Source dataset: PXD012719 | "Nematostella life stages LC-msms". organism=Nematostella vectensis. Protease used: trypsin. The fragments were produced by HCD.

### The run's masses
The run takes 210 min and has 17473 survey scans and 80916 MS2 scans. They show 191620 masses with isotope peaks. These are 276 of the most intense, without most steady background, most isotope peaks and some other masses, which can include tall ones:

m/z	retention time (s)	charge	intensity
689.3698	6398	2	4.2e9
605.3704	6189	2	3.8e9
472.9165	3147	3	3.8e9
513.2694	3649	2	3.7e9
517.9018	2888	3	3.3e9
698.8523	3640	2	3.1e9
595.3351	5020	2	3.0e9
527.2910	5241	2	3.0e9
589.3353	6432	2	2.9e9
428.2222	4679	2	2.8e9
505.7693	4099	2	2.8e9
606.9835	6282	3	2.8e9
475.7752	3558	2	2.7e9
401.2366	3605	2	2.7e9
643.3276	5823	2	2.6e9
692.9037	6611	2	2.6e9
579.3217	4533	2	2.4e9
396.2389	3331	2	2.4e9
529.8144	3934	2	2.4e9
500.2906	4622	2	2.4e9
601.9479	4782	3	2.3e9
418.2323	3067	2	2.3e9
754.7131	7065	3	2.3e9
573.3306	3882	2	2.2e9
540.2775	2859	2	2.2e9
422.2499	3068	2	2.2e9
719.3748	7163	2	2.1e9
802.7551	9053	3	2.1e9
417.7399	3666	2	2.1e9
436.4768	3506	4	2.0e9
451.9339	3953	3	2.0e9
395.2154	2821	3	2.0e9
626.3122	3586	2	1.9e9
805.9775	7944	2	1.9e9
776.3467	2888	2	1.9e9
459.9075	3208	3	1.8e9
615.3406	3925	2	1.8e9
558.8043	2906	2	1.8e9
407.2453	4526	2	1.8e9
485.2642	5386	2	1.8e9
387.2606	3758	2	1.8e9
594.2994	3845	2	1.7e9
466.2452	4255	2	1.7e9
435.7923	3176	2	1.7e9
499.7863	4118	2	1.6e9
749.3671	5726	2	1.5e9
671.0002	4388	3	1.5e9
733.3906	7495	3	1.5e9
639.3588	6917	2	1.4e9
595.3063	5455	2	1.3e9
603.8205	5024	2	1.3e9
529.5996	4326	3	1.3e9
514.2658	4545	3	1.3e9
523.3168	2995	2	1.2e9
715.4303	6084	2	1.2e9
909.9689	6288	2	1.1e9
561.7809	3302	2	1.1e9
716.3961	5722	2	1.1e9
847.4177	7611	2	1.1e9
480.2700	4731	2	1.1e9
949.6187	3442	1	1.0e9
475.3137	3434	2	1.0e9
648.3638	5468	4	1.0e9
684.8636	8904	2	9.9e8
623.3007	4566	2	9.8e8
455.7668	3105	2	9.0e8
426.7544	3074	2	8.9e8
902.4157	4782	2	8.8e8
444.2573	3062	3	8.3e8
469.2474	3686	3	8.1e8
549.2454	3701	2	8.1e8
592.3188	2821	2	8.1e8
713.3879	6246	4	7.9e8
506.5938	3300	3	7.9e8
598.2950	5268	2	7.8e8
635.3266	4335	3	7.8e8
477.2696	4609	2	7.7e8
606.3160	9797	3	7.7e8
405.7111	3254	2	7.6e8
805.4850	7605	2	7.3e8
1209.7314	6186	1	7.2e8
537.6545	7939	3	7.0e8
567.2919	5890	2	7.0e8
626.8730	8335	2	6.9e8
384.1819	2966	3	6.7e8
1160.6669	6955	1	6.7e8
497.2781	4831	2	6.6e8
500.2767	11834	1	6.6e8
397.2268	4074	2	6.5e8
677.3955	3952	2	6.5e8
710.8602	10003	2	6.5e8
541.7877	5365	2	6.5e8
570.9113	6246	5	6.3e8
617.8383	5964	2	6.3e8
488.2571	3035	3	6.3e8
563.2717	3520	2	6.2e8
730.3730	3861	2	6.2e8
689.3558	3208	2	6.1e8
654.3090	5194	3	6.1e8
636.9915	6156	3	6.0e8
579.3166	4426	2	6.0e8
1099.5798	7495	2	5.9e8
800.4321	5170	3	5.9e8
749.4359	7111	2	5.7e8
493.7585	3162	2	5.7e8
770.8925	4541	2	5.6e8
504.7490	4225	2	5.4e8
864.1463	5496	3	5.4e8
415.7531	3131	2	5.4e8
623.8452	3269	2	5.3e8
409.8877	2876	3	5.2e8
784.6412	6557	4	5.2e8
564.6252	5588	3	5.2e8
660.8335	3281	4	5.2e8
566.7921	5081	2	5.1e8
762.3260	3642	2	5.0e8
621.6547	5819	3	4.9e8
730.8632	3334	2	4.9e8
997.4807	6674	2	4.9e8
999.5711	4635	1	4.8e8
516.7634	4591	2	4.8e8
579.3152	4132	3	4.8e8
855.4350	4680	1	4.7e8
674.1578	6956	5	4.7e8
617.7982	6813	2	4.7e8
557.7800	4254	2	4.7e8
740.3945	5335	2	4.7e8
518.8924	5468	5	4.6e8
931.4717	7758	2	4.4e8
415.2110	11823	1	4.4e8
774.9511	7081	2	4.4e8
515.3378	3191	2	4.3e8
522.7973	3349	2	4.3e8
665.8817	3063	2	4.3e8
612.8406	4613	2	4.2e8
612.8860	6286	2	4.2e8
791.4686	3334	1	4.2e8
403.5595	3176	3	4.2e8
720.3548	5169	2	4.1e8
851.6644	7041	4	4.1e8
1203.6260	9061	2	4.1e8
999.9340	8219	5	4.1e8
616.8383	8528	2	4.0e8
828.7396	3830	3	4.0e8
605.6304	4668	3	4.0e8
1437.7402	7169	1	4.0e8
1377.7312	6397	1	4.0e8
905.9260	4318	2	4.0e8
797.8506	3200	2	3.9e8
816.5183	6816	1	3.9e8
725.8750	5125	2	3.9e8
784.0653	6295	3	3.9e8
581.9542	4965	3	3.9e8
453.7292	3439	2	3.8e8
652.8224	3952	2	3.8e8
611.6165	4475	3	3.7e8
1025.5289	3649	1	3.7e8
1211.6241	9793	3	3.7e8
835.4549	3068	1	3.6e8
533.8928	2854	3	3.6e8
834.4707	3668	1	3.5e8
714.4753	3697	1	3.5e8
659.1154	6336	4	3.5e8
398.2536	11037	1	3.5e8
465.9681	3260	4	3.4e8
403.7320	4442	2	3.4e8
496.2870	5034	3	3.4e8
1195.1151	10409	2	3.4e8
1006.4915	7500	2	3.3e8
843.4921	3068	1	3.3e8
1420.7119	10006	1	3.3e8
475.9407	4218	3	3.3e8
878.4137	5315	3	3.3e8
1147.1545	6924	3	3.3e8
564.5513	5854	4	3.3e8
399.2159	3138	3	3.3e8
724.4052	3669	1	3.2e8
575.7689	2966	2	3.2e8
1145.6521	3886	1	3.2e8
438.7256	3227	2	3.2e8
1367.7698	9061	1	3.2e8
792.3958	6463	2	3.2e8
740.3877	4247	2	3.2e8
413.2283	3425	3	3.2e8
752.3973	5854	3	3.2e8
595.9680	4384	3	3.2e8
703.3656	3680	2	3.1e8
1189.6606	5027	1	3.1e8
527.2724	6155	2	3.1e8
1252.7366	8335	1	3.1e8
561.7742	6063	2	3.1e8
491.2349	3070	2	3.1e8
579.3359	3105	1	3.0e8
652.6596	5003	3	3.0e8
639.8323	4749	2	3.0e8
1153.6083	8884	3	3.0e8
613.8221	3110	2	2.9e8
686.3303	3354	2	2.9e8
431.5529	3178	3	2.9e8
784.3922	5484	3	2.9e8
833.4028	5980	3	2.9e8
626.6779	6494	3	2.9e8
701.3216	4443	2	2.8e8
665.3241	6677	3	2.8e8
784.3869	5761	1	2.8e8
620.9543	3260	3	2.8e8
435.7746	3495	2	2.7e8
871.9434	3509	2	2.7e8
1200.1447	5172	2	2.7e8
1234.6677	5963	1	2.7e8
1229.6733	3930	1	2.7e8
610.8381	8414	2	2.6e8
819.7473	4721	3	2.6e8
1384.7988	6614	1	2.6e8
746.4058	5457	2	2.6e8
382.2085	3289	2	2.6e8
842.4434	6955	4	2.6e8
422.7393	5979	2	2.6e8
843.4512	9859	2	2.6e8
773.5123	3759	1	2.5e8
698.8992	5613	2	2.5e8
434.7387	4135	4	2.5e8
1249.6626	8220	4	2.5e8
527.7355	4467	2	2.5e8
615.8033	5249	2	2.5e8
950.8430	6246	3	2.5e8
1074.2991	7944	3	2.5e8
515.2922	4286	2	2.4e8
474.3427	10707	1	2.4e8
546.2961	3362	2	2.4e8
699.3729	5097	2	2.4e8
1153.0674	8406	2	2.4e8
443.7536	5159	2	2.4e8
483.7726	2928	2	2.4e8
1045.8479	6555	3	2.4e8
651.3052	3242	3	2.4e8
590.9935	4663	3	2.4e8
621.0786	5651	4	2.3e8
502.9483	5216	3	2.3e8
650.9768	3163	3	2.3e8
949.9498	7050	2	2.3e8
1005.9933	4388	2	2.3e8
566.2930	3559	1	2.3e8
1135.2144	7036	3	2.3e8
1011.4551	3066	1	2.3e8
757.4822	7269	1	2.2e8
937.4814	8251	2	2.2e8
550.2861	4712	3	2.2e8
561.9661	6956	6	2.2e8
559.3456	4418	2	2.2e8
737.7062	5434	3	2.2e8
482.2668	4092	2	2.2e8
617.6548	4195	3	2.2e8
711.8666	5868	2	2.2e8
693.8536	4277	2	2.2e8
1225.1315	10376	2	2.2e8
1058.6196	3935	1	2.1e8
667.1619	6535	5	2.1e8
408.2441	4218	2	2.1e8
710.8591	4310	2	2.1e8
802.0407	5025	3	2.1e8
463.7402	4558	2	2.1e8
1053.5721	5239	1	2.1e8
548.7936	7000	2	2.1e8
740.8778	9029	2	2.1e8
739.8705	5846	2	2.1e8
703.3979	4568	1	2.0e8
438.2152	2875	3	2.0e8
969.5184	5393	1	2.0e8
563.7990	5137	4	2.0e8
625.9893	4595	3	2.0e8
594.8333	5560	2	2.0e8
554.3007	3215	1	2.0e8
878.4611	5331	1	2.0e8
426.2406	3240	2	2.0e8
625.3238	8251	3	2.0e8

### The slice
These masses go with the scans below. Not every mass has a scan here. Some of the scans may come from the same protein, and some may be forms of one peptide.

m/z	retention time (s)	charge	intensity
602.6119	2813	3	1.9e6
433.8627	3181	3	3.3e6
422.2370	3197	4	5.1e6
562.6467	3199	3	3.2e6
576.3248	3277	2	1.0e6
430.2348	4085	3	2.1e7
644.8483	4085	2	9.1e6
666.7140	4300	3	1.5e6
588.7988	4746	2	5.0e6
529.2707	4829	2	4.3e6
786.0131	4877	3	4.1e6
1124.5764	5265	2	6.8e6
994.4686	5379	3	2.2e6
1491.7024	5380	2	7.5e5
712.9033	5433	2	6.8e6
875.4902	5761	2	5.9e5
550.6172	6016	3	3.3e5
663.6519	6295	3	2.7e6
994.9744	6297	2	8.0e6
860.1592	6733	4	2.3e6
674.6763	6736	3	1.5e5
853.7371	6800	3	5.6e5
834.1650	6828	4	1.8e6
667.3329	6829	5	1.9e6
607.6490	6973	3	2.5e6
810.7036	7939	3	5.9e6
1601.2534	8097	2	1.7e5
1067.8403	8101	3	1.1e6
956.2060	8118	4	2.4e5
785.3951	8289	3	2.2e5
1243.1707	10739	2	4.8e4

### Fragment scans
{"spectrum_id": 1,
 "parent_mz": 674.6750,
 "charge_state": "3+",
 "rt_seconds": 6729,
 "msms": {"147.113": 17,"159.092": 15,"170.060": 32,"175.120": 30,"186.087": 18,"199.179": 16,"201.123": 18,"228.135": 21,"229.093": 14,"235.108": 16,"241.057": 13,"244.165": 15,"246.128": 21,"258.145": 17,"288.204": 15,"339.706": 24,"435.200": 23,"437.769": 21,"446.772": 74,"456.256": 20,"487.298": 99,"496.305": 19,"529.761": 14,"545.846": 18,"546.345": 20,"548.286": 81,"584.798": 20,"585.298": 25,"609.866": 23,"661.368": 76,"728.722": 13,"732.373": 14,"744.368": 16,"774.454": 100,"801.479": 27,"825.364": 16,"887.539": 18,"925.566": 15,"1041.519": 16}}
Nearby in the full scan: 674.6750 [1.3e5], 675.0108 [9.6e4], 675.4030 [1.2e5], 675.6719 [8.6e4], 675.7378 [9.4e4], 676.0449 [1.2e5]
Ion assignments: 774.454 = y6; 548.286 = y4; 661.368 = y5; 585.298 = b5; 435.200 = y3; 456.256 = b4; 887.539 = y7; 147.113 = y1; 258.145 = y2-17; 229.093 = b2; 732.373 = b6
Sequences that fit:
  [Carbamyl]-GQKVEFQDC[Carbamidomethyl]LLLLC[Carbamidomethyl]QK, probability 0.85

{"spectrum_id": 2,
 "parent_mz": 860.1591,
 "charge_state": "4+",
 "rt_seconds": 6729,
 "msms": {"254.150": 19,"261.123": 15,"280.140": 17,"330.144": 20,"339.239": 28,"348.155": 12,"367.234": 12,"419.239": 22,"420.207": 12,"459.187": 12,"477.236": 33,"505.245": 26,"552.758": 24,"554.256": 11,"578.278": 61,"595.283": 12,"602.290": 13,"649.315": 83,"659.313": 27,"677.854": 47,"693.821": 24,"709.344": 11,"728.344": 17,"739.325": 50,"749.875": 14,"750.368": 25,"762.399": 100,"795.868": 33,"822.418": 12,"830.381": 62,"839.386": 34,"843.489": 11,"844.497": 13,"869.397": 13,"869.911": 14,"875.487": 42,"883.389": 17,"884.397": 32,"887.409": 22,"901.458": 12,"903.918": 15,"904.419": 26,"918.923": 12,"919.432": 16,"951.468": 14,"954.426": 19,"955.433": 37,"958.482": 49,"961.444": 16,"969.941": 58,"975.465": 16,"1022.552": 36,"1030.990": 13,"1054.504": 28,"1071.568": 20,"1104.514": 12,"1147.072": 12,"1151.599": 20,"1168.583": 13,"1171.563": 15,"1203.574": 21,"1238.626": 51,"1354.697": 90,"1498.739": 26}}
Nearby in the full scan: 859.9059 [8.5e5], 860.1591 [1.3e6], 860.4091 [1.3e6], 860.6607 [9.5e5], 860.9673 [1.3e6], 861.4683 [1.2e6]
Ion assignments: 762.399 = y8; 649.315 = y7; 830.381 = b16-18^2; 578.278 = y6; 969.941 = b18^2; 1238.626 = y12; 739.325 = b14^2; 875.487 = y9; 1022.552 = y10; 839.386 = b16^2; 477.236 = internal SEFI; 795.868 = b15^2; 659.313 = b13^2; 904.419 = b9; 1498.739 = y14; 552.758 = b11^2; 1203.574 = b12; 330.144 = internal PYS-18; 1151.599 = y11; 280.140 = b3; 975.465 = b10; 903.918 = b17-18^2; 261.123 = internal PY; 749.875 = y14^2; 602.290 = b12^2; 1104.514 = b11; 348.155 = internal PYS; 420.207 = y4; 595.283 = b6
Sequences that fit:
  AAHTVDAHTAEVNC[Carbamidomethyl]LSFNPYSEFILATGSADK at M+1, probability 0.99

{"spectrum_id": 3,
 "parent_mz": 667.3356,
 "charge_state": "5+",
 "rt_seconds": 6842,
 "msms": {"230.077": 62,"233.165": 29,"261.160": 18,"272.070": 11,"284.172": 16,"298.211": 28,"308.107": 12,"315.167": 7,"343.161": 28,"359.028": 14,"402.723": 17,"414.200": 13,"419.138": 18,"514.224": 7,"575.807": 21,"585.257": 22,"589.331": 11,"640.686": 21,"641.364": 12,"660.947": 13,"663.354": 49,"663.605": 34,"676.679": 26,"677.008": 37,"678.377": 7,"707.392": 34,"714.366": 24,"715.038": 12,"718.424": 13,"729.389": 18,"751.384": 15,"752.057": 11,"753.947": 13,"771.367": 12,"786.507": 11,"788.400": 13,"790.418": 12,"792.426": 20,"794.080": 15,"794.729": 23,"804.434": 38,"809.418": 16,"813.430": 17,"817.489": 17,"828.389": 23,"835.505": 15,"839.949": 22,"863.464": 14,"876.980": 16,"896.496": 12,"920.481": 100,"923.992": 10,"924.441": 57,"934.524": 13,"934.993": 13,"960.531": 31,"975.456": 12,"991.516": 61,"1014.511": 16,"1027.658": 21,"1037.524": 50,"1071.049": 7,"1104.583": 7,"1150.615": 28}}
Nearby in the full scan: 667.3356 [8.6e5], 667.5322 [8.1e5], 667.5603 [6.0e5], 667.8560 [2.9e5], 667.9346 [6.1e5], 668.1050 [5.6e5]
Ion assignments: 677.008 = b18^3; 233.165 = a2; 714.366 = b7; 828.389 = y8; 585.257 = y5; 261.160 = b2; 813.430 = b8; 284.172 = y2; 771.367 = y7; 975.456 = y9; 514.224 = y4
Sequences that fit:
  IFTGHSAVVEDVSWHLLHESLFGSVADDHK, probability 0.90

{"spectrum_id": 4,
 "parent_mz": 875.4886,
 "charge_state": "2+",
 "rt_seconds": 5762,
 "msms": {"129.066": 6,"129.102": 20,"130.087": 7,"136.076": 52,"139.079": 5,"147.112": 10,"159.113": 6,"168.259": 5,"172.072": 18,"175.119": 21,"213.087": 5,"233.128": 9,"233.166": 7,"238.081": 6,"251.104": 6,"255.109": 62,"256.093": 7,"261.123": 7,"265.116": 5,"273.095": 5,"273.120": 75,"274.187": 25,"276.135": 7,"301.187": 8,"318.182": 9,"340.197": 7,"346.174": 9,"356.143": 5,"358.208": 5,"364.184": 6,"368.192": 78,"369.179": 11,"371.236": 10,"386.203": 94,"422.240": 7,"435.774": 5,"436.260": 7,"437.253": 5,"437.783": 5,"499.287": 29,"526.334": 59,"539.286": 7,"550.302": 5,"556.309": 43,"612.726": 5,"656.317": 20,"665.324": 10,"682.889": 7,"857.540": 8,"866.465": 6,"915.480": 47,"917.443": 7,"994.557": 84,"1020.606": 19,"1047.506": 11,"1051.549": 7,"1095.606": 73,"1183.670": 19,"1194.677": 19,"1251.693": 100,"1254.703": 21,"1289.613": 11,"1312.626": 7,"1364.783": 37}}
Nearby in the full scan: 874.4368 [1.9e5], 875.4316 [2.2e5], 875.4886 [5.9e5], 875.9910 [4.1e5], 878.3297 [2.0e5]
Ion assignments: 1251.693 = y12; 386.203 = b3; 994.557 = y9; 368.192 = b3-18; 273.120 = b2; 1095.606 = y10; 255.109 = b2-18; 526.334 = y5; 556.309 = b5; 1364.783 = y13; 499.287 = b4; 129.102 = y1-18; 1194.677 = y11; 172.072 = b1; 369.179 = b3-17; 147.112 = y1; 301.187 = y3; 256.093 = b2-17; 130.087 = y1-17; 682.889 = y13^2; 539.286 = b5-17; 358.208 = a3; 356.143 = internal PEE
Sequences that fit:
  [Carbamyl]-QTLLGVTPEELPKGPK, probability 0.90

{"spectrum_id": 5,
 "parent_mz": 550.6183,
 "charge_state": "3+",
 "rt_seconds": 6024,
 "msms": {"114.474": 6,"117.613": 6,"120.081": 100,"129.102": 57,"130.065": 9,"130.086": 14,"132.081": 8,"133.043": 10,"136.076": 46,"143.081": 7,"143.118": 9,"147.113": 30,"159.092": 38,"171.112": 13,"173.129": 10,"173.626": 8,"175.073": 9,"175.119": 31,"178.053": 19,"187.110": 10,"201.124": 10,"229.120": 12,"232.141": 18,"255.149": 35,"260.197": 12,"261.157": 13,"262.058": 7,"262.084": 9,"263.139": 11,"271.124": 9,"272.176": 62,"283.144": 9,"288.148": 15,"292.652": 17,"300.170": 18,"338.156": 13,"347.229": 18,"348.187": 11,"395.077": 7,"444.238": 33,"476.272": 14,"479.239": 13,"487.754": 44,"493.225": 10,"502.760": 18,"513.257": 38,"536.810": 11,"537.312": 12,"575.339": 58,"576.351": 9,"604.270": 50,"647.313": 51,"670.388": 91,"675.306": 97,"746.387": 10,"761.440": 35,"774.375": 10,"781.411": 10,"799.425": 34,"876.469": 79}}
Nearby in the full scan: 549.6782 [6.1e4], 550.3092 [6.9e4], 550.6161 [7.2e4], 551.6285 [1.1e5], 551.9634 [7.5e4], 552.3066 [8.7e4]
Ion assignments: 675.306 = b6; 876.469 = y8; 575.339 = y5; 129.102 = y1-18; 647.313 = a6; 604.270 = b5; 761.440 = y7; 444.238 = b4; 147.113 = y1; 347.229 = y3; 130.086 = y1-17; 476.272 = y4; 338.156 = b6^2; 260.197 = y2; 774.375 = b7; 133.043 = imm(C(cam))
Sequences that fit:
  RGVMC[Carbamidomethyl]AVDSVVESLK, probability 0.99

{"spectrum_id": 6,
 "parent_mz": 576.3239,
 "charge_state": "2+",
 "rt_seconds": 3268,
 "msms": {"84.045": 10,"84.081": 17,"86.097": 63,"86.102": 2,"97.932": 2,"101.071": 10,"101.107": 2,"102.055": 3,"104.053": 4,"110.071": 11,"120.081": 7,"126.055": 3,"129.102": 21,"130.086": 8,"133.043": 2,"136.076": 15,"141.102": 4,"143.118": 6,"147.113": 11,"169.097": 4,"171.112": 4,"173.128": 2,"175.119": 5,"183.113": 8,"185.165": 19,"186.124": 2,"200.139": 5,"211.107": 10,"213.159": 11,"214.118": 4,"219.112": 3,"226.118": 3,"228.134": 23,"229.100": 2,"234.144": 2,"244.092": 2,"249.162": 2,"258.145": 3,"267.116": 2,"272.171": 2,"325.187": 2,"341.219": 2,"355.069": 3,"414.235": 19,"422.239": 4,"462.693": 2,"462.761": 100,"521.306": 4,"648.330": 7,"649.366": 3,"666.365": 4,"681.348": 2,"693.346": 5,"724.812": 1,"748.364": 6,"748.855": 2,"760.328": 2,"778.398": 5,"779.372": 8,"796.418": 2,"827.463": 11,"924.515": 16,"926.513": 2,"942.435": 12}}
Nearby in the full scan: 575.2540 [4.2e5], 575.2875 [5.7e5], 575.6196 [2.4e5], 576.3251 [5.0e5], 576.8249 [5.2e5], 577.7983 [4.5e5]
Ion assignments: 462.761 = y8^2; 86.097 = imm(L/I); 228.134 = b2; 129.102 = y1-18; 414.235 = y7^2; 84.081 = imm(K-17); 924.515 = y8; 147.113 = y1; 827.463 = y7; 101.071 = imm(Q); 211.107 = b2-17; 84.045 = imm(E-18); 130.086 = y1-17; 200.139 = a2; 422.239 = b4; 521.306 = internal PPQVV; 226.118 = internal PQ; 102.055 = imm(E); 258.145 = y2-18; 649.366 = b6; 101.107 = imm(K); 325.187 = b3
Sequences that fit:
  LNPPQVVQEK, probability 0.99

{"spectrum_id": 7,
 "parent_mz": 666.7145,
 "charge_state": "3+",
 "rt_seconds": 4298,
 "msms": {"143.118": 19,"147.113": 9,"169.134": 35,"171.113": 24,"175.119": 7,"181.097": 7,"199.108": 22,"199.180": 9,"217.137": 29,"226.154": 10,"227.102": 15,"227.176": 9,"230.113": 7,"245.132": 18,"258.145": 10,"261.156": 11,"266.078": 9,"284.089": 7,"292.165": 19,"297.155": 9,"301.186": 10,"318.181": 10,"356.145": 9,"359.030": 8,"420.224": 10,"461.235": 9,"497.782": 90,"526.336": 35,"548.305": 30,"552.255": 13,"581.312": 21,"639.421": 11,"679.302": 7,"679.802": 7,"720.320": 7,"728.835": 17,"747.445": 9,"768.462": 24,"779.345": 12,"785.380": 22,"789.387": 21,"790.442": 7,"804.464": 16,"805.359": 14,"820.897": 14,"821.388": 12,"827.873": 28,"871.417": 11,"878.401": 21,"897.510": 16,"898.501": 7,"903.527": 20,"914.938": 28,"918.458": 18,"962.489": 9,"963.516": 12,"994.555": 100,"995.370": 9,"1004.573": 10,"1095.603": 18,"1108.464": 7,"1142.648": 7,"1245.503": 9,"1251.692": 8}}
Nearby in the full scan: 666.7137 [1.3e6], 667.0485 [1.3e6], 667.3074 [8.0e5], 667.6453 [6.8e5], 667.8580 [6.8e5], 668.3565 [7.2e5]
Against scan 4, this peptide measures about 248.16 Da heavier. Recurring here: that scan's y1, y3, y5, y9, y10 and y12. Shifted by that mass: that scan's b1 to 420.224 (b3 here), b4 to 747.445 (b6 here), b5 to 804.464 (b7 here).
Ion assignments: 994.555 = y9; 497.782 = y9^2; 526.336 = y5; 548.305 = y10^2; 171.113 = internal LG; 768.462 = y7; 199.108 = internal TP; 903.527 = b8; 292.165 = b2; 143.118 = internal LG-28; 1095.603 = y10; 897.510 = y8; 804.464 = b7; 227.102 = internal PE; 639.421 = y6; 1004.573 = b9; 226.154 = y2-18; 301.186 = y3; 420.224 = b3; 258.145 = internal GVT; 147.113 = y1; 199.180 = internal LL-28; 356.145 = internal PEE; 747.445 = b6; 227.176 = internal LL; 1251.692 = y12; 181.097 = internal TP-18; 230.113 = internal QT
Sequences that fit:
  YKQTLLGVTPEELPKGPK, probability 0.99

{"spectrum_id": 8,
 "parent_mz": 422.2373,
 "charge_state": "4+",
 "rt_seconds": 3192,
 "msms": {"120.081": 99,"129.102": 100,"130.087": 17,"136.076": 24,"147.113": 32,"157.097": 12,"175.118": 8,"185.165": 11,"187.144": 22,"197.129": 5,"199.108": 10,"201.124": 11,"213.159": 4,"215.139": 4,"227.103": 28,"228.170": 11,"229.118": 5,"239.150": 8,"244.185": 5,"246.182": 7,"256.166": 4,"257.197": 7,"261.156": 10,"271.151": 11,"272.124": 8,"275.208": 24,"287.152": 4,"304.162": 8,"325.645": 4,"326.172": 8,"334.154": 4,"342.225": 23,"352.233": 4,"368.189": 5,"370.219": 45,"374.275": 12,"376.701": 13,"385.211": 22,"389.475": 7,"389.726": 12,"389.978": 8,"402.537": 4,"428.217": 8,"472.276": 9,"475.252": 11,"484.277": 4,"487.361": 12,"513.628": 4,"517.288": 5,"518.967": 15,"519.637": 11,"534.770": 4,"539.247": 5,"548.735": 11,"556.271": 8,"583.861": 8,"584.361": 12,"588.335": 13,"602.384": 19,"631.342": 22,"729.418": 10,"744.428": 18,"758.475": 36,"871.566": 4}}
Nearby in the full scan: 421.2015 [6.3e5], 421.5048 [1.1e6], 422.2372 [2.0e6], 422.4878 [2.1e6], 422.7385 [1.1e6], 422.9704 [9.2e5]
Ion assignments: 129.102 = y1-18; 758.475 = y7; 147.113 = y1; 275.208 = y2; 342.225 = y6-18^2; 385.211 = internal LGVD; 602.384 = y5; 130.087 = y1-17; 518.967 = y14^3; 487.361 = y4; 374.275 = y3; 389.726 = y14^4 M+1; 729.418 = y13^2; 556.271 = internal PSKDQ; 389.978 = y14^4 M+2; 272.124 = internal GVD; 428.217 = internal PSKD; 389.475 = y14^4; 257.197 = y2-18; 244.185 = y4^2; 871.566 = y8
Sequences that fit:
  MPSKDQQLGVDLVKK, probability 0.99

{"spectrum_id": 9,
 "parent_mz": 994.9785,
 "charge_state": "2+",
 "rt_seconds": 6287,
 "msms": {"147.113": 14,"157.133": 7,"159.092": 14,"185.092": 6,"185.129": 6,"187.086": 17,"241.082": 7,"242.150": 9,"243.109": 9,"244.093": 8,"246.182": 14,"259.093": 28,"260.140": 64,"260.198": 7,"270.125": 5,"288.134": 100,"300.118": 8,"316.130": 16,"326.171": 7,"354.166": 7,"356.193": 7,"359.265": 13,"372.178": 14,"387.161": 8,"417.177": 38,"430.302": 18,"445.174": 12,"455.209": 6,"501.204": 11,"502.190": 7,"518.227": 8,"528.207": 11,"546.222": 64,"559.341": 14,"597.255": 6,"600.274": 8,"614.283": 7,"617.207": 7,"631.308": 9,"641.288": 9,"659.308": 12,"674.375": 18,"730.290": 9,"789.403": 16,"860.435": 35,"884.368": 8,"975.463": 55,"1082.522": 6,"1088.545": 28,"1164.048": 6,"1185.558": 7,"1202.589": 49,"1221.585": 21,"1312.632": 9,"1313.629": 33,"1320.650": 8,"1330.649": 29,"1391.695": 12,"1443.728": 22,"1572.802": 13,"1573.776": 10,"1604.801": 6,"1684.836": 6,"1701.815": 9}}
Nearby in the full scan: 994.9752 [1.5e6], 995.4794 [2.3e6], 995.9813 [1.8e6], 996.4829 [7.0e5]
Ion assignments: 288.134 = b2; 260.140 = a2; 546.222 = b4; 975.463 = y9; 1202.589 = y11; 417.177 = b3; 860.435 = y8; 1313.629 = y12-17; 1330.649 = y12; 1088.545 = y10; 259.093 = internal EE; 1443.728 = y13; 430.302 = y4; 674.375 = y6; 789.403 = y7; 316.130 = internal WE; 147.113 = y1; 246.182 = y2; 372.178 = internal EEI; 559.341 = y5; 159.092 = imm(W); 359.265 = y3; 445.174 = internal WEE; 659.308 = b5; 528.207 = b4-18; 1701.815 = y15; 631.308 = a5; 1312.632 = y12-18; 242.150 = internal IQ; 243.109 = internal QN; 641.288 = b5-18; 518.227 = a4; 241.082 = internal EE-18; 356.193 = internal IQN; 354.166 = internal EEI-18; 1185.558 = y11-17; 157.133 = internal AL-28; 185.129 = internal AL; 270.125 = b2-18
Sequences that fit:
  TWEEIQNLDADDEALVK, probability 0.99

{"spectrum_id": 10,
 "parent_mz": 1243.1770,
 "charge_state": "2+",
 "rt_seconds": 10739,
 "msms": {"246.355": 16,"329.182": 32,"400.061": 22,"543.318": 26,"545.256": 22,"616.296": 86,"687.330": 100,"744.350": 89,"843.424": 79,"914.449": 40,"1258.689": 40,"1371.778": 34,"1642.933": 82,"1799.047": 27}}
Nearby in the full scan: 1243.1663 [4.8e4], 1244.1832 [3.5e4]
Ion assignments: 687.330 = b7; 744.350 = b8; 616.296 = b6; 1642.933 = y16; 843.424 = b9; 1258.689 = y12; 914.449 = b10; 1371.778 = y13; 329.182 = b3; 543.318 = y5; 545.256 = b5
Sequences that fit:
  [Carbamyl]-TAITDAAGVASLLTTAETVIVEAPK, probability 0.40

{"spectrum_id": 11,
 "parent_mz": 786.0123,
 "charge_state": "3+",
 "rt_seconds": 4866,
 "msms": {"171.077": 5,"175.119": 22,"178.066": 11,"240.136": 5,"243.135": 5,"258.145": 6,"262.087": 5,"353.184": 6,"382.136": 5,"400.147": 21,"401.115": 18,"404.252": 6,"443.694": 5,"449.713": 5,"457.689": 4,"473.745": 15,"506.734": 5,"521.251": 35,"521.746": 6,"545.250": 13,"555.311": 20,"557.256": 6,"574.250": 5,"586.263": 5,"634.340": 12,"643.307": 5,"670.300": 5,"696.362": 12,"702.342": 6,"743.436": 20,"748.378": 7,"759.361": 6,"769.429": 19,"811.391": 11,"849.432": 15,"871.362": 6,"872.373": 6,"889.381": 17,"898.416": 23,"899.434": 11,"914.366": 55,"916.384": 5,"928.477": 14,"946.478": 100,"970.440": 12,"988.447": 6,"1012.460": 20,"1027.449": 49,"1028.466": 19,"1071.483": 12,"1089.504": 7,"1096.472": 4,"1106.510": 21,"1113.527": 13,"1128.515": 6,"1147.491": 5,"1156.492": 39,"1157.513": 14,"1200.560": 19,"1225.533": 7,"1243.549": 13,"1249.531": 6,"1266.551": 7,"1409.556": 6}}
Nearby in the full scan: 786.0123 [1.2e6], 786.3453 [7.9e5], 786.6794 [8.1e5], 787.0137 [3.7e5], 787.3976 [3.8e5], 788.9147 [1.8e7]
Ion assignments: 914.366 = b7; 1027.449 = b8; 1156.492 = b9; 898.416 = y7; 1012.460 = y8; 1200.560 = y10; 401.115 = b3; 1113.527 = y9; 1243.549 = b10; 696.362 = y5; 811.391 = y6; 1225.533 = b10-18; 557.256 = y9^2; 258.145 = y2-18; 404.252 = y3; 670.300 = b5; 506.734 = y8^2; 449.713 = y7^2; 1096.472 = y9-17; 457.689 = b7^2
Sequences that fit:
  C[Pyro-carbamidomethyl]EQIRDELESTNSDYEKEK, probability 0.70

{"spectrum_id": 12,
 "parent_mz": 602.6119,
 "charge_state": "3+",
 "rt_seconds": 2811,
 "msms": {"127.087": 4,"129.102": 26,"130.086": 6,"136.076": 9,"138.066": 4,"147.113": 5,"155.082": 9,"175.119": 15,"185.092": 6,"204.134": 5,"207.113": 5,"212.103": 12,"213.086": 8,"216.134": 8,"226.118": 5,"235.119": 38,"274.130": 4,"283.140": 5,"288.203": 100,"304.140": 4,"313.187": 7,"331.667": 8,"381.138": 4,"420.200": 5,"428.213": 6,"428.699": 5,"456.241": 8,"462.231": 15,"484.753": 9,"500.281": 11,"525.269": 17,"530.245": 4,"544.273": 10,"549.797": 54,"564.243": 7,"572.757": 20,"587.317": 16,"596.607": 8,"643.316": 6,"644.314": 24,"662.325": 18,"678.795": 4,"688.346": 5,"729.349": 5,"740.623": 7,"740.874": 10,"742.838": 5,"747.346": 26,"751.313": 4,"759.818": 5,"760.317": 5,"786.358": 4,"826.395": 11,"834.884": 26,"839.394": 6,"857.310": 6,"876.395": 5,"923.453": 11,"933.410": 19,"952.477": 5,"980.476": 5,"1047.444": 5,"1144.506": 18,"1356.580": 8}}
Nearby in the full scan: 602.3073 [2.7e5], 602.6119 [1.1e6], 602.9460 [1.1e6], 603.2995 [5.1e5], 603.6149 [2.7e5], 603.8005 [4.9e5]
Ion assignments: 288.203 = y2; 235.119 = b2; 747.346 = y6; 834.884 = y15^2; 644.314 = b6-18; 572.757 = y10^2; 933.410 = y8; 1144.506 = y10; 662.325 = b6; 525.269 = internal PSKPD; 587.317 = y5; 175.119 = y1; 212.103 = internal PN; 500.281 = y4; 1356.580 = y12; 331.667 = b6^2; 596.607 = prec-18^3; 213.086 = internal PD; 216.134 = internal SK; 313.187 = internal PSK; 564.243 = y10-17^2; 428.213 = b8-18^2; 185.092 = internal PS; 760.317 = b14^2 M+1; 876.395 = y7; 759.818 = b14^2; 742.838 = y13^2; 428.699 = b8-17^2; 1047.444 = y9; 751.313 = b14-17^2; 678.795 = y12^2; 530.245 = b10^2; 304.140 = b3-18; 786.358 = y14^2
Sequences that fit:
  HPSKPDPNGEC[Carbamidomethyl]SPDLR, probability 0.99

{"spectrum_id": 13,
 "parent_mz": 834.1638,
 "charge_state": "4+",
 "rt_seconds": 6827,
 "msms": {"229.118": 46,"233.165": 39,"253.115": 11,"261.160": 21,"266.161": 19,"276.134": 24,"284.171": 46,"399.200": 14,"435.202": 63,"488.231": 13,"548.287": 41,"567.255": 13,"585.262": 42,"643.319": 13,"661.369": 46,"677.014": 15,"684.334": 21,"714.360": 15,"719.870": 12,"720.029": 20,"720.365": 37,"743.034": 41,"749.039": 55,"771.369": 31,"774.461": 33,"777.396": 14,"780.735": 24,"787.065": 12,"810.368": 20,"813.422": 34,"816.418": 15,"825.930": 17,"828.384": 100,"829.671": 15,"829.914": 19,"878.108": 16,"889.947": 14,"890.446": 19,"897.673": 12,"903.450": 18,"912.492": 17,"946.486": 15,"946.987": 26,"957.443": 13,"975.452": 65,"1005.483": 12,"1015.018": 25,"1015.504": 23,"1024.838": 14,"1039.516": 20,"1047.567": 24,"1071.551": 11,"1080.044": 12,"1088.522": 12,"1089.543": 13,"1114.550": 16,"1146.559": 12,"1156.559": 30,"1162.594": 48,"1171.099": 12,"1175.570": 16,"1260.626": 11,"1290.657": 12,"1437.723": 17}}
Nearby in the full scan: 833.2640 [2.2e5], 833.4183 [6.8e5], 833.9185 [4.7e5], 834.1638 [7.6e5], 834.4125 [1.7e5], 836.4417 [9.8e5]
Ion assignments: 828.384 = y8; 975.452 = y9; 749.039 = b20^3; 284.171 = y2; 229.118 = internal VE; 585.262 = y5; 233.165 = a2; 720.365 = b19^3 M+1; 813.422 = b8; 771.369 = y7; 1156.559 = b11; 946.987 = b17^2 M+1; 1015.018 = b18^2; 684.334 = y6; 261.160 = b2; 720.029 = b19^3; 810.368 = y8-18; 1039.516 = y18^2; 890.446 = b16^2 M+1; 266.161 = y2-18; 912.492 = b9; 1175.570 = y11; 946.486 = b17^2; 714.360 = b7; 677.014 = b18^3; 1024.838 = y28^3; 399.200 = y3; 889.947 = b16^2; 643.319 = b6; 957.443 = y9-18; 488.231 = y9^2; 567.255 = y5-18; 1080.044 = y19-18^2; 1146.559 = y20^2; 1260.626 = y22^2
Sequences that fit:
  IFTGHSAVVEDVSWHLLHESLFGSVADDHK at M+1, probability 0.99

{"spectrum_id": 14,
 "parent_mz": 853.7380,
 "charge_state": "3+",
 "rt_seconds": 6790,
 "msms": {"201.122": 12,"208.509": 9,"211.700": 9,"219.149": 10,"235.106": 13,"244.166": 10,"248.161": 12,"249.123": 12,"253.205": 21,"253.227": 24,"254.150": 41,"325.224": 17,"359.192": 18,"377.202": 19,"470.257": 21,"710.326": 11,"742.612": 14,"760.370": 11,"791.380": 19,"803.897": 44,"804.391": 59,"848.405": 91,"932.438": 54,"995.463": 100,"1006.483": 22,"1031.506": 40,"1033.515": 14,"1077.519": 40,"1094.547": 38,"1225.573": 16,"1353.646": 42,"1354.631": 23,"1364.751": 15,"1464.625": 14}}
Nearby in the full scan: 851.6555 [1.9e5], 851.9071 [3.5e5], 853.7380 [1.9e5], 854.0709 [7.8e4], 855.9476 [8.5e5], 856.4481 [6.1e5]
Ion assignments: 995.463 = y9; 848.405 = y8; 932.438 = b8; 1077.519 = y10-17; 1031.506 = b9; 1094.547 = y10; 377.202 = y3; 791.380 = y7; 359.192 = y3-18; 1225.573 = y11; 248.161 = y2
Sequences that fit:
  KNMLQDMAVSTGGMVFGDDAIETK at M+1, probability 0.90

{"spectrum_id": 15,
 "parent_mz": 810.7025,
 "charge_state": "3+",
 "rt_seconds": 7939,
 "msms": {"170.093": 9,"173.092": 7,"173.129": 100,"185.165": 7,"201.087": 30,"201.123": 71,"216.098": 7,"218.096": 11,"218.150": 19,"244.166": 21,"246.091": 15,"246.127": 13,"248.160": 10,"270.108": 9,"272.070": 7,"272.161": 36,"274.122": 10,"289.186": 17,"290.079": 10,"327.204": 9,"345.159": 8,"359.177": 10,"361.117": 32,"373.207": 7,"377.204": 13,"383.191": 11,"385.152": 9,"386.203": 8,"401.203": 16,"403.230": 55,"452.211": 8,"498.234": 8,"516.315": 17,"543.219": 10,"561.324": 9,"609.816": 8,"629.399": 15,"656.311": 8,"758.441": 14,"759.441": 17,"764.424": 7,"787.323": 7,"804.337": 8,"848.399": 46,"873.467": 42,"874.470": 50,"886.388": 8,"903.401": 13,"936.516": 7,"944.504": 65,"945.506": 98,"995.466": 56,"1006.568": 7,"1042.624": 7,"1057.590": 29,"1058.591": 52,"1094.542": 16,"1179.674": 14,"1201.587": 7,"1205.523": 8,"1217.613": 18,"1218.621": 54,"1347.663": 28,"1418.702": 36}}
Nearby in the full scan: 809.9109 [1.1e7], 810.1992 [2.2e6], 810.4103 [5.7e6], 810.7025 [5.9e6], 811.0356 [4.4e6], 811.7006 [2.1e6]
Ion assignments: 995.466 = y9; 848.399 = y8; 272.161 = y5-18^2; 1094.542 = y10; 246.091 = b2; 903.401 = b8; 377.204 = y3; 218.096 = a2; 359.177 = b3; 248.160 = y2; 561.324 = y5; 804.337 = b7; 498.234 = y9^2; 1205.523 = b12; 886.388 = b8-17; 787.323 = b7-17
Sequences that fit:
  NMLQDMAVSTGGMVFGDDAIETK, probability 0.99
Further peaks fit a co-eluting peptide: SIAEC[Carbamidomethyl]LADELINAAK, 2+, precursor 809.41. Ions: 201.123 = b2; 218.150 = y2; 289.186 = y3; 401.203 = b4; 403.230 = y4; 516.315 = y5; 629.399 = y6; 758.441 = y7; 873.467 = y8; 944.504 = y9; 1057.590 = y10; 1217.613 = y11

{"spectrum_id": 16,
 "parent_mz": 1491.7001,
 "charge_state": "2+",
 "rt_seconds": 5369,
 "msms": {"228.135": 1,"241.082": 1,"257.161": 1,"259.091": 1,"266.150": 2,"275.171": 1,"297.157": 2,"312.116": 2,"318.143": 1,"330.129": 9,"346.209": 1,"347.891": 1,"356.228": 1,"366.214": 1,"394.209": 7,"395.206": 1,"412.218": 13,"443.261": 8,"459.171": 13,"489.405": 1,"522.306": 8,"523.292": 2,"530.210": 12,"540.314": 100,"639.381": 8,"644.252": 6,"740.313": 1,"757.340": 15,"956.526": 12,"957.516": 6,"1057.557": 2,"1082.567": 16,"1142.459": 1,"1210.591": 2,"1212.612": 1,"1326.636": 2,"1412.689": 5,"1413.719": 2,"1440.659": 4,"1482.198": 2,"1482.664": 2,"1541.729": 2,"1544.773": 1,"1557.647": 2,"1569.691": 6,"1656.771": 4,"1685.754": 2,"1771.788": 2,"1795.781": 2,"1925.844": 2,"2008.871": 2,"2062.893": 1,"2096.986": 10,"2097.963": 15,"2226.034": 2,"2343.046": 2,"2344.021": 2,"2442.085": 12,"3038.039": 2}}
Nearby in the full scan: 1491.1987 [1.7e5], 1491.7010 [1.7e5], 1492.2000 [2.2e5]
Ion assignments: 540.314 = y5; 459.171 = internal LDDD; 956.526 = y9; 2096.986 = y19; 330.129 = internal EAE; 639.381 = y6; 443.261 = y4; 394.209 = internal PPAQ; 1412.689 = y13; 1656.771 = y15; 1541.729 = y14; 2344.021 = b21; 1057.557 = y10; 1326.636 = b12; 297.157 = internal PAQ; 2008.871 = b18-18; 1482.664 = prec-18^2; 266.150 = internal PPA; 1771.788 = y16; 523.292 = y5-17; 312.116 = internal EAE-18; 1925.844 = b17; 259.091 = internal EE; 275.171 = y2; 257.161 = y2-18; 241.082 = internal EE-18; 318.143 = internal PGY; 228.135 = internal NL; 356.228 = internal NLK; 346.209 = y3; 740.313 = b7-18
Sequences that fit:
  [Carbamyl]-SEAEANLKPLDDDEPEETPGYVPPAQK, probability 0.35

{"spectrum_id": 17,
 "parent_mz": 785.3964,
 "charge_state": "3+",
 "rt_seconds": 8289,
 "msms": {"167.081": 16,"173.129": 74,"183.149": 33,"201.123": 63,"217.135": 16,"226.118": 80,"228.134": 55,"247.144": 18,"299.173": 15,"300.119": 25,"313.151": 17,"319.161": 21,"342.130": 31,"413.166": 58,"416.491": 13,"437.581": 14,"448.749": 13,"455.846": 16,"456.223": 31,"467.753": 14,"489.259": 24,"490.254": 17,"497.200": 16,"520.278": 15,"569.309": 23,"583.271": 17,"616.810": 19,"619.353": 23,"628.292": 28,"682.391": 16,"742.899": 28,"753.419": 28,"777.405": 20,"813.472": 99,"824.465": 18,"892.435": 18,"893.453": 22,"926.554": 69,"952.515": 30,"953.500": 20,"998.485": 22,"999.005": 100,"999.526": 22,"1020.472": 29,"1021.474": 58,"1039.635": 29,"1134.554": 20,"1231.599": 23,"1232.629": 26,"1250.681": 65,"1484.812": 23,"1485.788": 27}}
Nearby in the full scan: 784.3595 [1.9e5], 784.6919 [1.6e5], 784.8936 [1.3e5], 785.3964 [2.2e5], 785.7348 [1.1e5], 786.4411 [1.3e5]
Ion assignments: none
Sequences that fit: unassigned

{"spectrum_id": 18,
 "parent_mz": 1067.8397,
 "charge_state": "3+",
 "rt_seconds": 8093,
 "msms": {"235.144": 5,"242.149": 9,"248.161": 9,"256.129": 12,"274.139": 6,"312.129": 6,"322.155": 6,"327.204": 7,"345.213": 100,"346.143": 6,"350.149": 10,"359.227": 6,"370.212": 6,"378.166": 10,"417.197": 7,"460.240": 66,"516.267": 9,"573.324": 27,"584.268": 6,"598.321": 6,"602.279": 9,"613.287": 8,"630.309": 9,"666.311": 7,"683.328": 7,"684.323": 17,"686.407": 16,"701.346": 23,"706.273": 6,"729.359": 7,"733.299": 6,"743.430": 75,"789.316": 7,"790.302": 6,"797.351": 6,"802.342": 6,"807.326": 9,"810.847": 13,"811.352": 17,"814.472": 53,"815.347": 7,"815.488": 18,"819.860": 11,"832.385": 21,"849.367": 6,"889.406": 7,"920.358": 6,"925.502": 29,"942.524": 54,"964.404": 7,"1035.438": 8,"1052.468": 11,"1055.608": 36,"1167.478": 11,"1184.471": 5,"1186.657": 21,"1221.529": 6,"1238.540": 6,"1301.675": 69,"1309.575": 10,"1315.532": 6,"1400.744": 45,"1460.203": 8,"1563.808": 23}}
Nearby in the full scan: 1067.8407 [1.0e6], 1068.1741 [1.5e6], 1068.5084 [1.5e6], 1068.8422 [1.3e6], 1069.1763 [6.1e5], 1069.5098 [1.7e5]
Ion assignments: 345.213 = y3; 743.430 = y7; 1301.675 = y12; 460.240 = y4; 942.524 = y9; 814.472 = y8; 1400.744 = y13; 1055.608 = y10; 925.502 = y9-17; 573.324 = y5; 1563.808 = y14; 701.346 = b7; 832.385 = b8; 1186.657 = y11; 684.323 = b7-17; 686.407 = y6; 256.129 = b3-18; 1052.468 = b10; 1309.575 = b13; 378.166 = internal YVD; 248.161 = y2; 630.309 = b6; 516.267 = b5; 242.149 = internal IQ; 1035.438 = b10-17; 613.287 = b6-17; 683.328 = b7-18; 889.406 = b9; 327.204 = y3-18; 417.197 = internal SSLE; 1238.540 = b12; 346.143 = internal VDM; 274.139 = b3
Sequences that fit:
  VSSLENAMGYDAANNTYVDMIQAGIIDPTK, probability 0.99

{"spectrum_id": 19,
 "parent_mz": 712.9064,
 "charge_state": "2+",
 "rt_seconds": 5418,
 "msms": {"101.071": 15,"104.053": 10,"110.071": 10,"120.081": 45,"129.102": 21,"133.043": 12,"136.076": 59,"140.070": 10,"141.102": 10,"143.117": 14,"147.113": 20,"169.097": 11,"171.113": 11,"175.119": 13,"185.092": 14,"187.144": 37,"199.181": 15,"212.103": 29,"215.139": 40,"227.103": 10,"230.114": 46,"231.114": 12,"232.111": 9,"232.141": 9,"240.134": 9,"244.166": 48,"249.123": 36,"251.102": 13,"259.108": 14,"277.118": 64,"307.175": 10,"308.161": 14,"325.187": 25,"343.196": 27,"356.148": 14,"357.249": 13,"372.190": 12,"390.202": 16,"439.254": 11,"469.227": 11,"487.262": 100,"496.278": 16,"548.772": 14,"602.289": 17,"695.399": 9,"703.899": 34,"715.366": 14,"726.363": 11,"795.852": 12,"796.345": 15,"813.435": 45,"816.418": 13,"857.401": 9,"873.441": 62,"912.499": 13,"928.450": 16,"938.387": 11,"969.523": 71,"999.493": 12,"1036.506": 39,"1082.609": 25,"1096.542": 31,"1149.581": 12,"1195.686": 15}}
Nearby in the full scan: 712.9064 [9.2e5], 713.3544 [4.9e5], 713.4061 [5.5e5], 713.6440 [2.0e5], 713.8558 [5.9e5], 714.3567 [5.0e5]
Ion assignments: 969.523 = y9; 244.166 = y2; 230.114 = b2; 813.435 = y7; 703.899 = prec-18^2; 212.103 = b2-18; 343.196 = b3; 325.187 = b3-18; 1082.609 = y10; 129.102 = y1-18; 147.113 = y1; 496.278 = b5-17; 101.071 = a1; 1195.686 = y11; 356.148 = internal PEE; 912.499 = y8; 357.249 = y3; 439.254 = b4-17; 469.227 = internal PEEL
Sequences that fit:
  QTLLGVTPEELPK, probability 0.99
Further peaks fit a co-eluting peptide: EFLYGTLDPNTR, 2+, precursor 713.36. Ions: 175.119 = y1; 277.118 = b2; 390.202 = b3; 487.262 = y4; 602.289 = y5; 816.418 = y7; 873.441 = y8; 1036.506 = y9; 1149.581 = y10

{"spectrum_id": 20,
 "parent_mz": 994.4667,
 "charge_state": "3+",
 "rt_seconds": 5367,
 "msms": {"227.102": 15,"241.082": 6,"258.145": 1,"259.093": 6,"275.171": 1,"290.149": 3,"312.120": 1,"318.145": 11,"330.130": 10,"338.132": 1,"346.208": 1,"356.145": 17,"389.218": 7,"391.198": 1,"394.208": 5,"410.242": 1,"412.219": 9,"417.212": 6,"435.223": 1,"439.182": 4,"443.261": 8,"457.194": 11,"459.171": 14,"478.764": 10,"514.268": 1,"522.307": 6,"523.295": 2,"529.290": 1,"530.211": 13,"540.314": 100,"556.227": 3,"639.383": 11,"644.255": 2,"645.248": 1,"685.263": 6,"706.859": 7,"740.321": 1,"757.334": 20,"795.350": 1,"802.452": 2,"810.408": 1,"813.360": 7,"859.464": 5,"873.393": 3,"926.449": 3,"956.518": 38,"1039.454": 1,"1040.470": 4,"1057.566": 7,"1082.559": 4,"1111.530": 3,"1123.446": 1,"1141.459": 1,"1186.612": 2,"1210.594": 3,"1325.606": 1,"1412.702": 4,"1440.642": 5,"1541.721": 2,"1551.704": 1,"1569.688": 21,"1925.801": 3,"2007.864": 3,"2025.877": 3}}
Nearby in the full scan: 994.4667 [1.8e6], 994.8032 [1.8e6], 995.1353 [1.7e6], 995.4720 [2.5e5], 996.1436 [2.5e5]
Ion assignments: 540.314 = y5; 956.518 = y9; 1569.688 = b14; 757.334 = b7; 356.145 = internal EPE; 227.102 = internal EP; 459.171 = b4; 530.211 = b5; 457.194 = internal PEET; 639.383 = y6; 318.145 = internal PGY; 478.764 = y9^2; 330.130 = b3; 443.261 = y4; 1057.566 = y10; 706.859 = y13^2; 241.082 = b2-18; 259.093 = b2; 417.212 = internal PGYV; 685.263 = internal PLDDDE; 1440.642 = b13; 859.464 = y8; 394.208 = internal PPAQ; 1040.470 = y19-17^2; 1412.702 = y13; 2025.877 = b18; 556.227 = internal PLDDD; 1210.594 = b11; 2007.864 = b18-18; 644.255 = b6; 802.452 = y7; 1186.612 = y11; 529.290 = y10^2; 514.268 = internal PGYVP; 275.171 = y2; 346.208 = y3; 258.145 = y2-17; 312.120 = b3-18; 338.132 = internal EPE-18
Sequences that fit:
  [Acetyl]-SEAEANLKPLDDDEPEETPGYVPPAQK, probability 0.99

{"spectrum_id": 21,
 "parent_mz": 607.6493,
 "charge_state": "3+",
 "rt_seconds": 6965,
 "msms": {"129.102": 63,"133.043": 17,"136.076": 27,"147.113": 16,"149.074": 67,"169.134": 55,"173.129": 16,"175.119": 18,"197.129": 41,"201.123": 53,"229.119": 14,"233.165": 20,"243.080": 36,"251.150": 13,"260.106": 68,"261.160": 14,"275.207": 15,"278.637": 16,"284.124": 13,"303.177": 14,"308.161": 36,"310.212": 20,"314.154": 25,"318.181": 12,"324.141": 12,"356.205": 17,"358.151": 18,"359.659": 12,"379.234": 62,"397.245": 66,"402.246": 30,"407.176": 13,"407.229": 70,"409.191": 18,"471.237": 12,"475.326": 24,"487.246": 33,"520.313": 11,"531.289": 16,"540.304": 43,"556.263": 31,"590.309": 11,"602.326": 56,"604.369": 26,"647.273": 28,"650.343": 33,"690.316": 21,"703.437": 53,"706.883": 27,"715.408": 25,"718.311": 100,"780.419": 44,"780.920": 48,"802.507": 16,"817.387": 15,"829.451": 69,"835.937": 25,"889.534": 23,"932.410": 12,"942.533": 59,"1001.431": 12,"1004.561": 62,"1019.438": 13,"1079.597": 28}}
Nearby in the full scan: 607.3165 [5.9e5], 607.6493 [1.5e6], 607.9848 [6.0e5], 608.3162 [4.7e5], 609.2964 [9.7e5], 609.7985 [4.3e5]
Ion assignments: 718.311 = b6; 129.102 = y1-18; 1004.561 = y9; 703.437 = y6; 487.246 = b4; 647.273 = b5; 604.369 = y5; 475.326 = y4; 889.534 = y8; 690.316 = a6; 409.191 = b7^2; 356.205 = b3; 133.043 = imm(C(cam)); 147.113 = y1; 802.507 = y7; 275.207 = y2; 817.387 = b7; 1019.438 = b9; 359.659 = b6^2; 932.410 = b8; 1001.431 = b9-18; 324.141 = b5^2
Sequences that fit:
  [Carbamyl]-RGVMC[Carbamidomethyl]AVDSVVESLKK, probability 0.65

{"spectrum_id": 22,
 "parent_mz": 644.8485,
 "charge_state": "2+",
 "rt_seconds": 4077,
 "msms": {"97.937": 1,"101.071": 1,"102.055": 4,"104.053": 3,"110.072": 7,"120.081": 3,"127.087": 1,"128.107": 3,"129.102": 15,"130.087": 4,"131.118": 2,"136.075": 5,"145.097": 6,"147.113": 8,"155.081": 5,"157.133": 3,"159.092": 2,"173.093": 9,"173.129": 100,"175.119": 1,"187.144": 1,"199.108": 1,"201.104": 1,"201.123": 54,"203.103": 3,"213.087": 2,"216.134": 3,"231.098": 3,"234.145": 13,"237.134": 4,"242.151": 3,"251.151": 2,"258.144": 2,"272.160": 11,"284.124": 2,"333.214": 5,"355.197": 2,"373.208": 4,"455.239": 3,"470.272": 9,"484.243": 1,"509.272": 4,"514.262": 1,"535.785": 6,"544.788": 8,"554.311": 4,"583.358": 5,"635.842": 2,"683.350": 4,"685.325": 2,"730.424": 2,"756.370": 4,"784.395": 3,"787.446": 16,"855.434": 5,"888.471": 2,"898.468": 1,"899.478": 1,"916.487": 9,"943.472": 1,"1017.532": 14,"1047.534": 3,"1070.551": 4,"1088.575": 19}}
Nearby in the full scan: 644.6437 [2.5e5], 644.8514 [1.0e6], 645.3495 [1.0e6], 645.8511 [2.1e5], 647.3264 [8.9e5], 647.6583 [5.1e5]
Ion assignments: 173.129 = a2; 201.123 = b2; 1088.575 = y10; 787.446 = y7; 129.102 = y1-18; 1017.532 = y9; 234.145 = y2; 272.160 = b3; 916.487 = y8; 470.272 = y4; 173.093 = internal AT; 147.113 = y1; 544.788 = y10^2; 110.072 = imm(H); 535.785 = y10-18^2; 145.097 = internal AT-28; 333.214 = y3; 583.358 = y5; 155.081 = internal AT-18; 102.055 = imm(E); 237.134 = internal HV; 130.087 = y1-17; 509.272 = y9^2; 373.208 = b4; 231.098 = internal TE; 120.081 = imm(F); 216.134 = y2-18; 455.239 = internal GFLH; 203.103 = internal TE-28; 251.151 = internal LH; 213.087 = internal TE-18; 635.842 = prec-18^2; 730.424 = y6; 355.197 = b4-18; 484.243 = b5-18
Sequences that fit:
  SIATEGFLHVSK, probability 0.99

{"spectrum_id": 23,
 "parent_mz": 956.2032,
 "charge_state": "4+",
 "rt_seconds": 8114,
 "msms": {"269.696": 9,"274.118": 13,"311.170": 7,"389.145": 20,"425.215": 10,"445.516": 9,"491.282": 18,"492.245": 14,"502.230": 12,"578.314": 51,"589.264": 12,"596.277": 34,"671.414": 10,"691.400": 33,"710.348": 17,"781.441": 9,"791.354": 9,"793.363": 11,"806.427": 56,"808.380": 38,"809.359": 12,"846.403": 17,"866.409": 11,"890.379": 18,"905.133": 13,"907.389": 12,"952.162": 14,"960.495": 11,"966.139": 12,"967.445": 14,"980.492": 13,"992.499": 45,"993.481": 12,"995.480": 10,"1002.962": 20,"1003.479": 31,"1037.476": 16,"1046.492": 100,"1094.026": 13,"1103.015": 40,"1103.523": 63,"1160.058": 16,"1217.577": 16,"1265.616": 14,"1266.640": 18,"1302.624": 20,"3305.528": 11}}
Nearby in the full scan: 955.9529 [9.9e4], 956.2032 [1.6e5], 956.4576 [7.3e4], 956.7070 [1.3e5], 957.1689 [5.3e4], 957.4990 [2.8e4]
Ion assignments: 1046.492 = y19^2; 1103.523 = y20^2 M+1; 806.427 = y8; 578.314 = y6; 992.499 = y9; 1103.015 = y20^2; 596.277 = internal PNVNGN; 691.400 = y7; 389.145 = b4-18; 1002.962 = y18^2; 491.282 = y5; 890.379 = b8-17; 1037.476 = y19-18^2; 1217.577 = b11; 1265.616 = y11; 967.445 = y17^2; 274.118 = internal SW; 1094.026 = y20-18^2; 907.389 = b8; 502.230 = b5-18; 589.264 = b6-18; 793.363 = b7; 866.409 = y15^2; 425.215 = internal NPNV; 311.170 = internal PNV
Sequences that fit:
  EGYGLSWNPNVNGNLLSASDDHTIC[Carbamidomethyl]LWDISSGISK at M+2, probability 0.45
  EGYGLSWNPNVN[Deamidated]GNLLSASDDHTIC[Carbamidomethyl]LWDISSGISK at M+1, probability 0.40
  EGYGLSWNPNVNGN[Deamidated]LLSASDDHTIC[Carbamidomethyl]LWDISSGISK at M+1, probability 0.05

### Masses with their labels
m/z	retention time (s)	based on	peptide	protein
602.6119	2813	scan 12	HPSKPDPNGEC[Carbamidomethyl]SPDLR	Histone-binding protein RBBP4-like N-terminal domain-containing protein (A7S2K4)
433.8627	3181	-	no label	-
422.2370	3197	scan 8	MPSKDQQLGVDLVKK	Heat shock protein 60 (A7RHS7)
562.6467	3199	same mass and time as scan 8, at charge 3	MPSKDQQLGVDLVKK	Heat shock protein 60 (A7RHS7)
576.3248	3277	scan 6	LNPPQVVQEK	TOM1-like protein 2 (A7S0W4)
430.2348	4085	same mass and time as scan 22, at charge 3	SIATEGFLHVSK	Heat shock protein 60 (A7RHS7)
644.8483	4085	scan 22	SIATEGFLHVSK	Heat shock protein 60 (A7RHS7)
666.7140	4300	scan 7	YKQTLLGVTPEELPKGPK	Rho GDP-dissociation inhibitor 3 (A7SHH6)
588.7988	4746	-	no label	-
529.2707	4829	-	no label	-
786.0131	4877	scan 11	C[Pyro-carbamidomethyl]EQIRDELESTNSDYEKEK (uncertain)	Heat shock protein 60 (A7RHS7), if the peptide is right
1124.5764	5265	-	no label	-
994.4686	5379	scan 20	[Acetyl]-SEAEANLKPLDDDEPEETPGYVPPAQK	Rho GDP-dissociation inhibitor 3 (A7SHH6)
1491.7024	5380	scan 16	[Carbamyl]-SEAEANLKPLDDDEPEETPGYVPPAQK (only a guess)	Rho GDP-dissociation inhibitor 3 (A7SHH6), if the peptide is right
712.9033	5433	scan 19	QTLLGVTPEELPK	Rho GDP-dissociation inhibitor 3 (A7SHH6)
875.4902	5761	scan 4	[Carbamyl]-QTLLGVTPEELPKGPK	Rho GDP-dissociation inhibitor 3 (A7SHH6)
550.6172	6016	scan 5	RGVMC[Carbamidomethyl]AVDSVVESLK	Heat shock protein 60 (A7RHS7)
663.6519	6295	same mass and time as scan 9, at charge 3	TWEEIQNLDADDEALVK	Rho GDP-dissociation inhibitor 3 (A7SHH6)
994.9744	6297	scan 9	TWEEIQNLDADDEALVK	Rho GDP-dissociation inhibitor 3 (A7SHH6)
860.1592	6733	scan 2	AAHTVDAHTAEVNC[Carbamidomethyl]LSFNPYSEFILATGSADK at M+1	Histone-binding protein RBBP4-like N-terminal domain-containing protein (A7S2K4)
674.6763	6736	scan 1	[Carbamyl]-GQKVEFQDC[Carbamidomethyl]LLLLC[Carbamidomethyl]QK	Heat shock protein 60 (A7RHS7)
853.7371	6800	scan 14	KNMLQDMAVSTGGMVFGDDAIETK at M+1	Heat shock protein 60 (A7RHS7)
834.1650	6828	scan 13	IFTGHSAVVEDVSWHLLHESLFGSVADDHK at M+1	Histone-binding protein RBBP4-like N-terminal domain-containing protein (A7S2K4)
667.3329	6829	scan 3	IFTGHSAVVEDVSWHLLHESLFGSVADDHK	Histone-binding protein RBBP4-like N-terminal domain-containing protein (A7S2K4)
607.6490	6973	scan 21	[Carbamyl]-RGVMC[Carbamidomethyl]AVDSVVESLKK (uncertain)	Heat shock protein 60 (A7RHS7), if the peptide is right
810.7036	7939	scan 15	NMLQDMAVSTGGMVFGDDAIETK	Heat shock protein 60 (A7RHS7)
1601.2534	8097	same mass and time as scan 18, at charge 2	VSSLENAMGYDAANNTYVDMIQAGIIDPTK	Heat shock protein 60 (A7RHS7)
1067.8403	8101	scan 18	VSSLENAMGYDAANNTYVDMIQAGIIDPTK	Heat shock protein 60 (A7RHS7)
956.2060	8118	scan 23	EGYGLSWNPNVNGNLLSASDDHTIC[Carbamidomethyl]LWDISSGISK at M+2 (uncertain)	Histone-binding protein RBBP4-like N-terminal domain-containing protein (A7S2K4)
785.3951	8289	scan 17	no label	-
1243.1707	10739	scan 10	[Carbamyl]-TAITDAAGVASLLTTAETVIVEAPK (only a guess)	Heat shock protein 60 (A7RHS7), if the peptide is right

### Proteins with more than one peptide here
- Scans 1, 5, 8, 14, 15, 18 and 22: 7 peptides of Heat shock protein 60 (NEMVEDRAFT_v1g178049, A7RHS7). These scans cover residues 132-143, 152-166, 244-259, 320-343, 466-480 and 504-533 of its 587 residues. Scans 10, 11 and 21 may belong here too.
- Scans 2, 3, 12, 13 and 23: 4 peptides of Histone-binding protein RBBP4-like N-terminal domain-containing protein (NEMVEDRAFT_v1g165676, A7S2K4). These scans cover residues 142-157, 164-198, 208-237 and 251-282 of its 413 residues.
- Scans 4, 7, 9, 19 and 20: 5 peptides of Rho GDP-dissociation inhibitor 3 (NEMVEDRAFT_v1g170702, A7SHH6). These scans cover residues 2-63 of its 204 residues. Scan 16 may belong here too.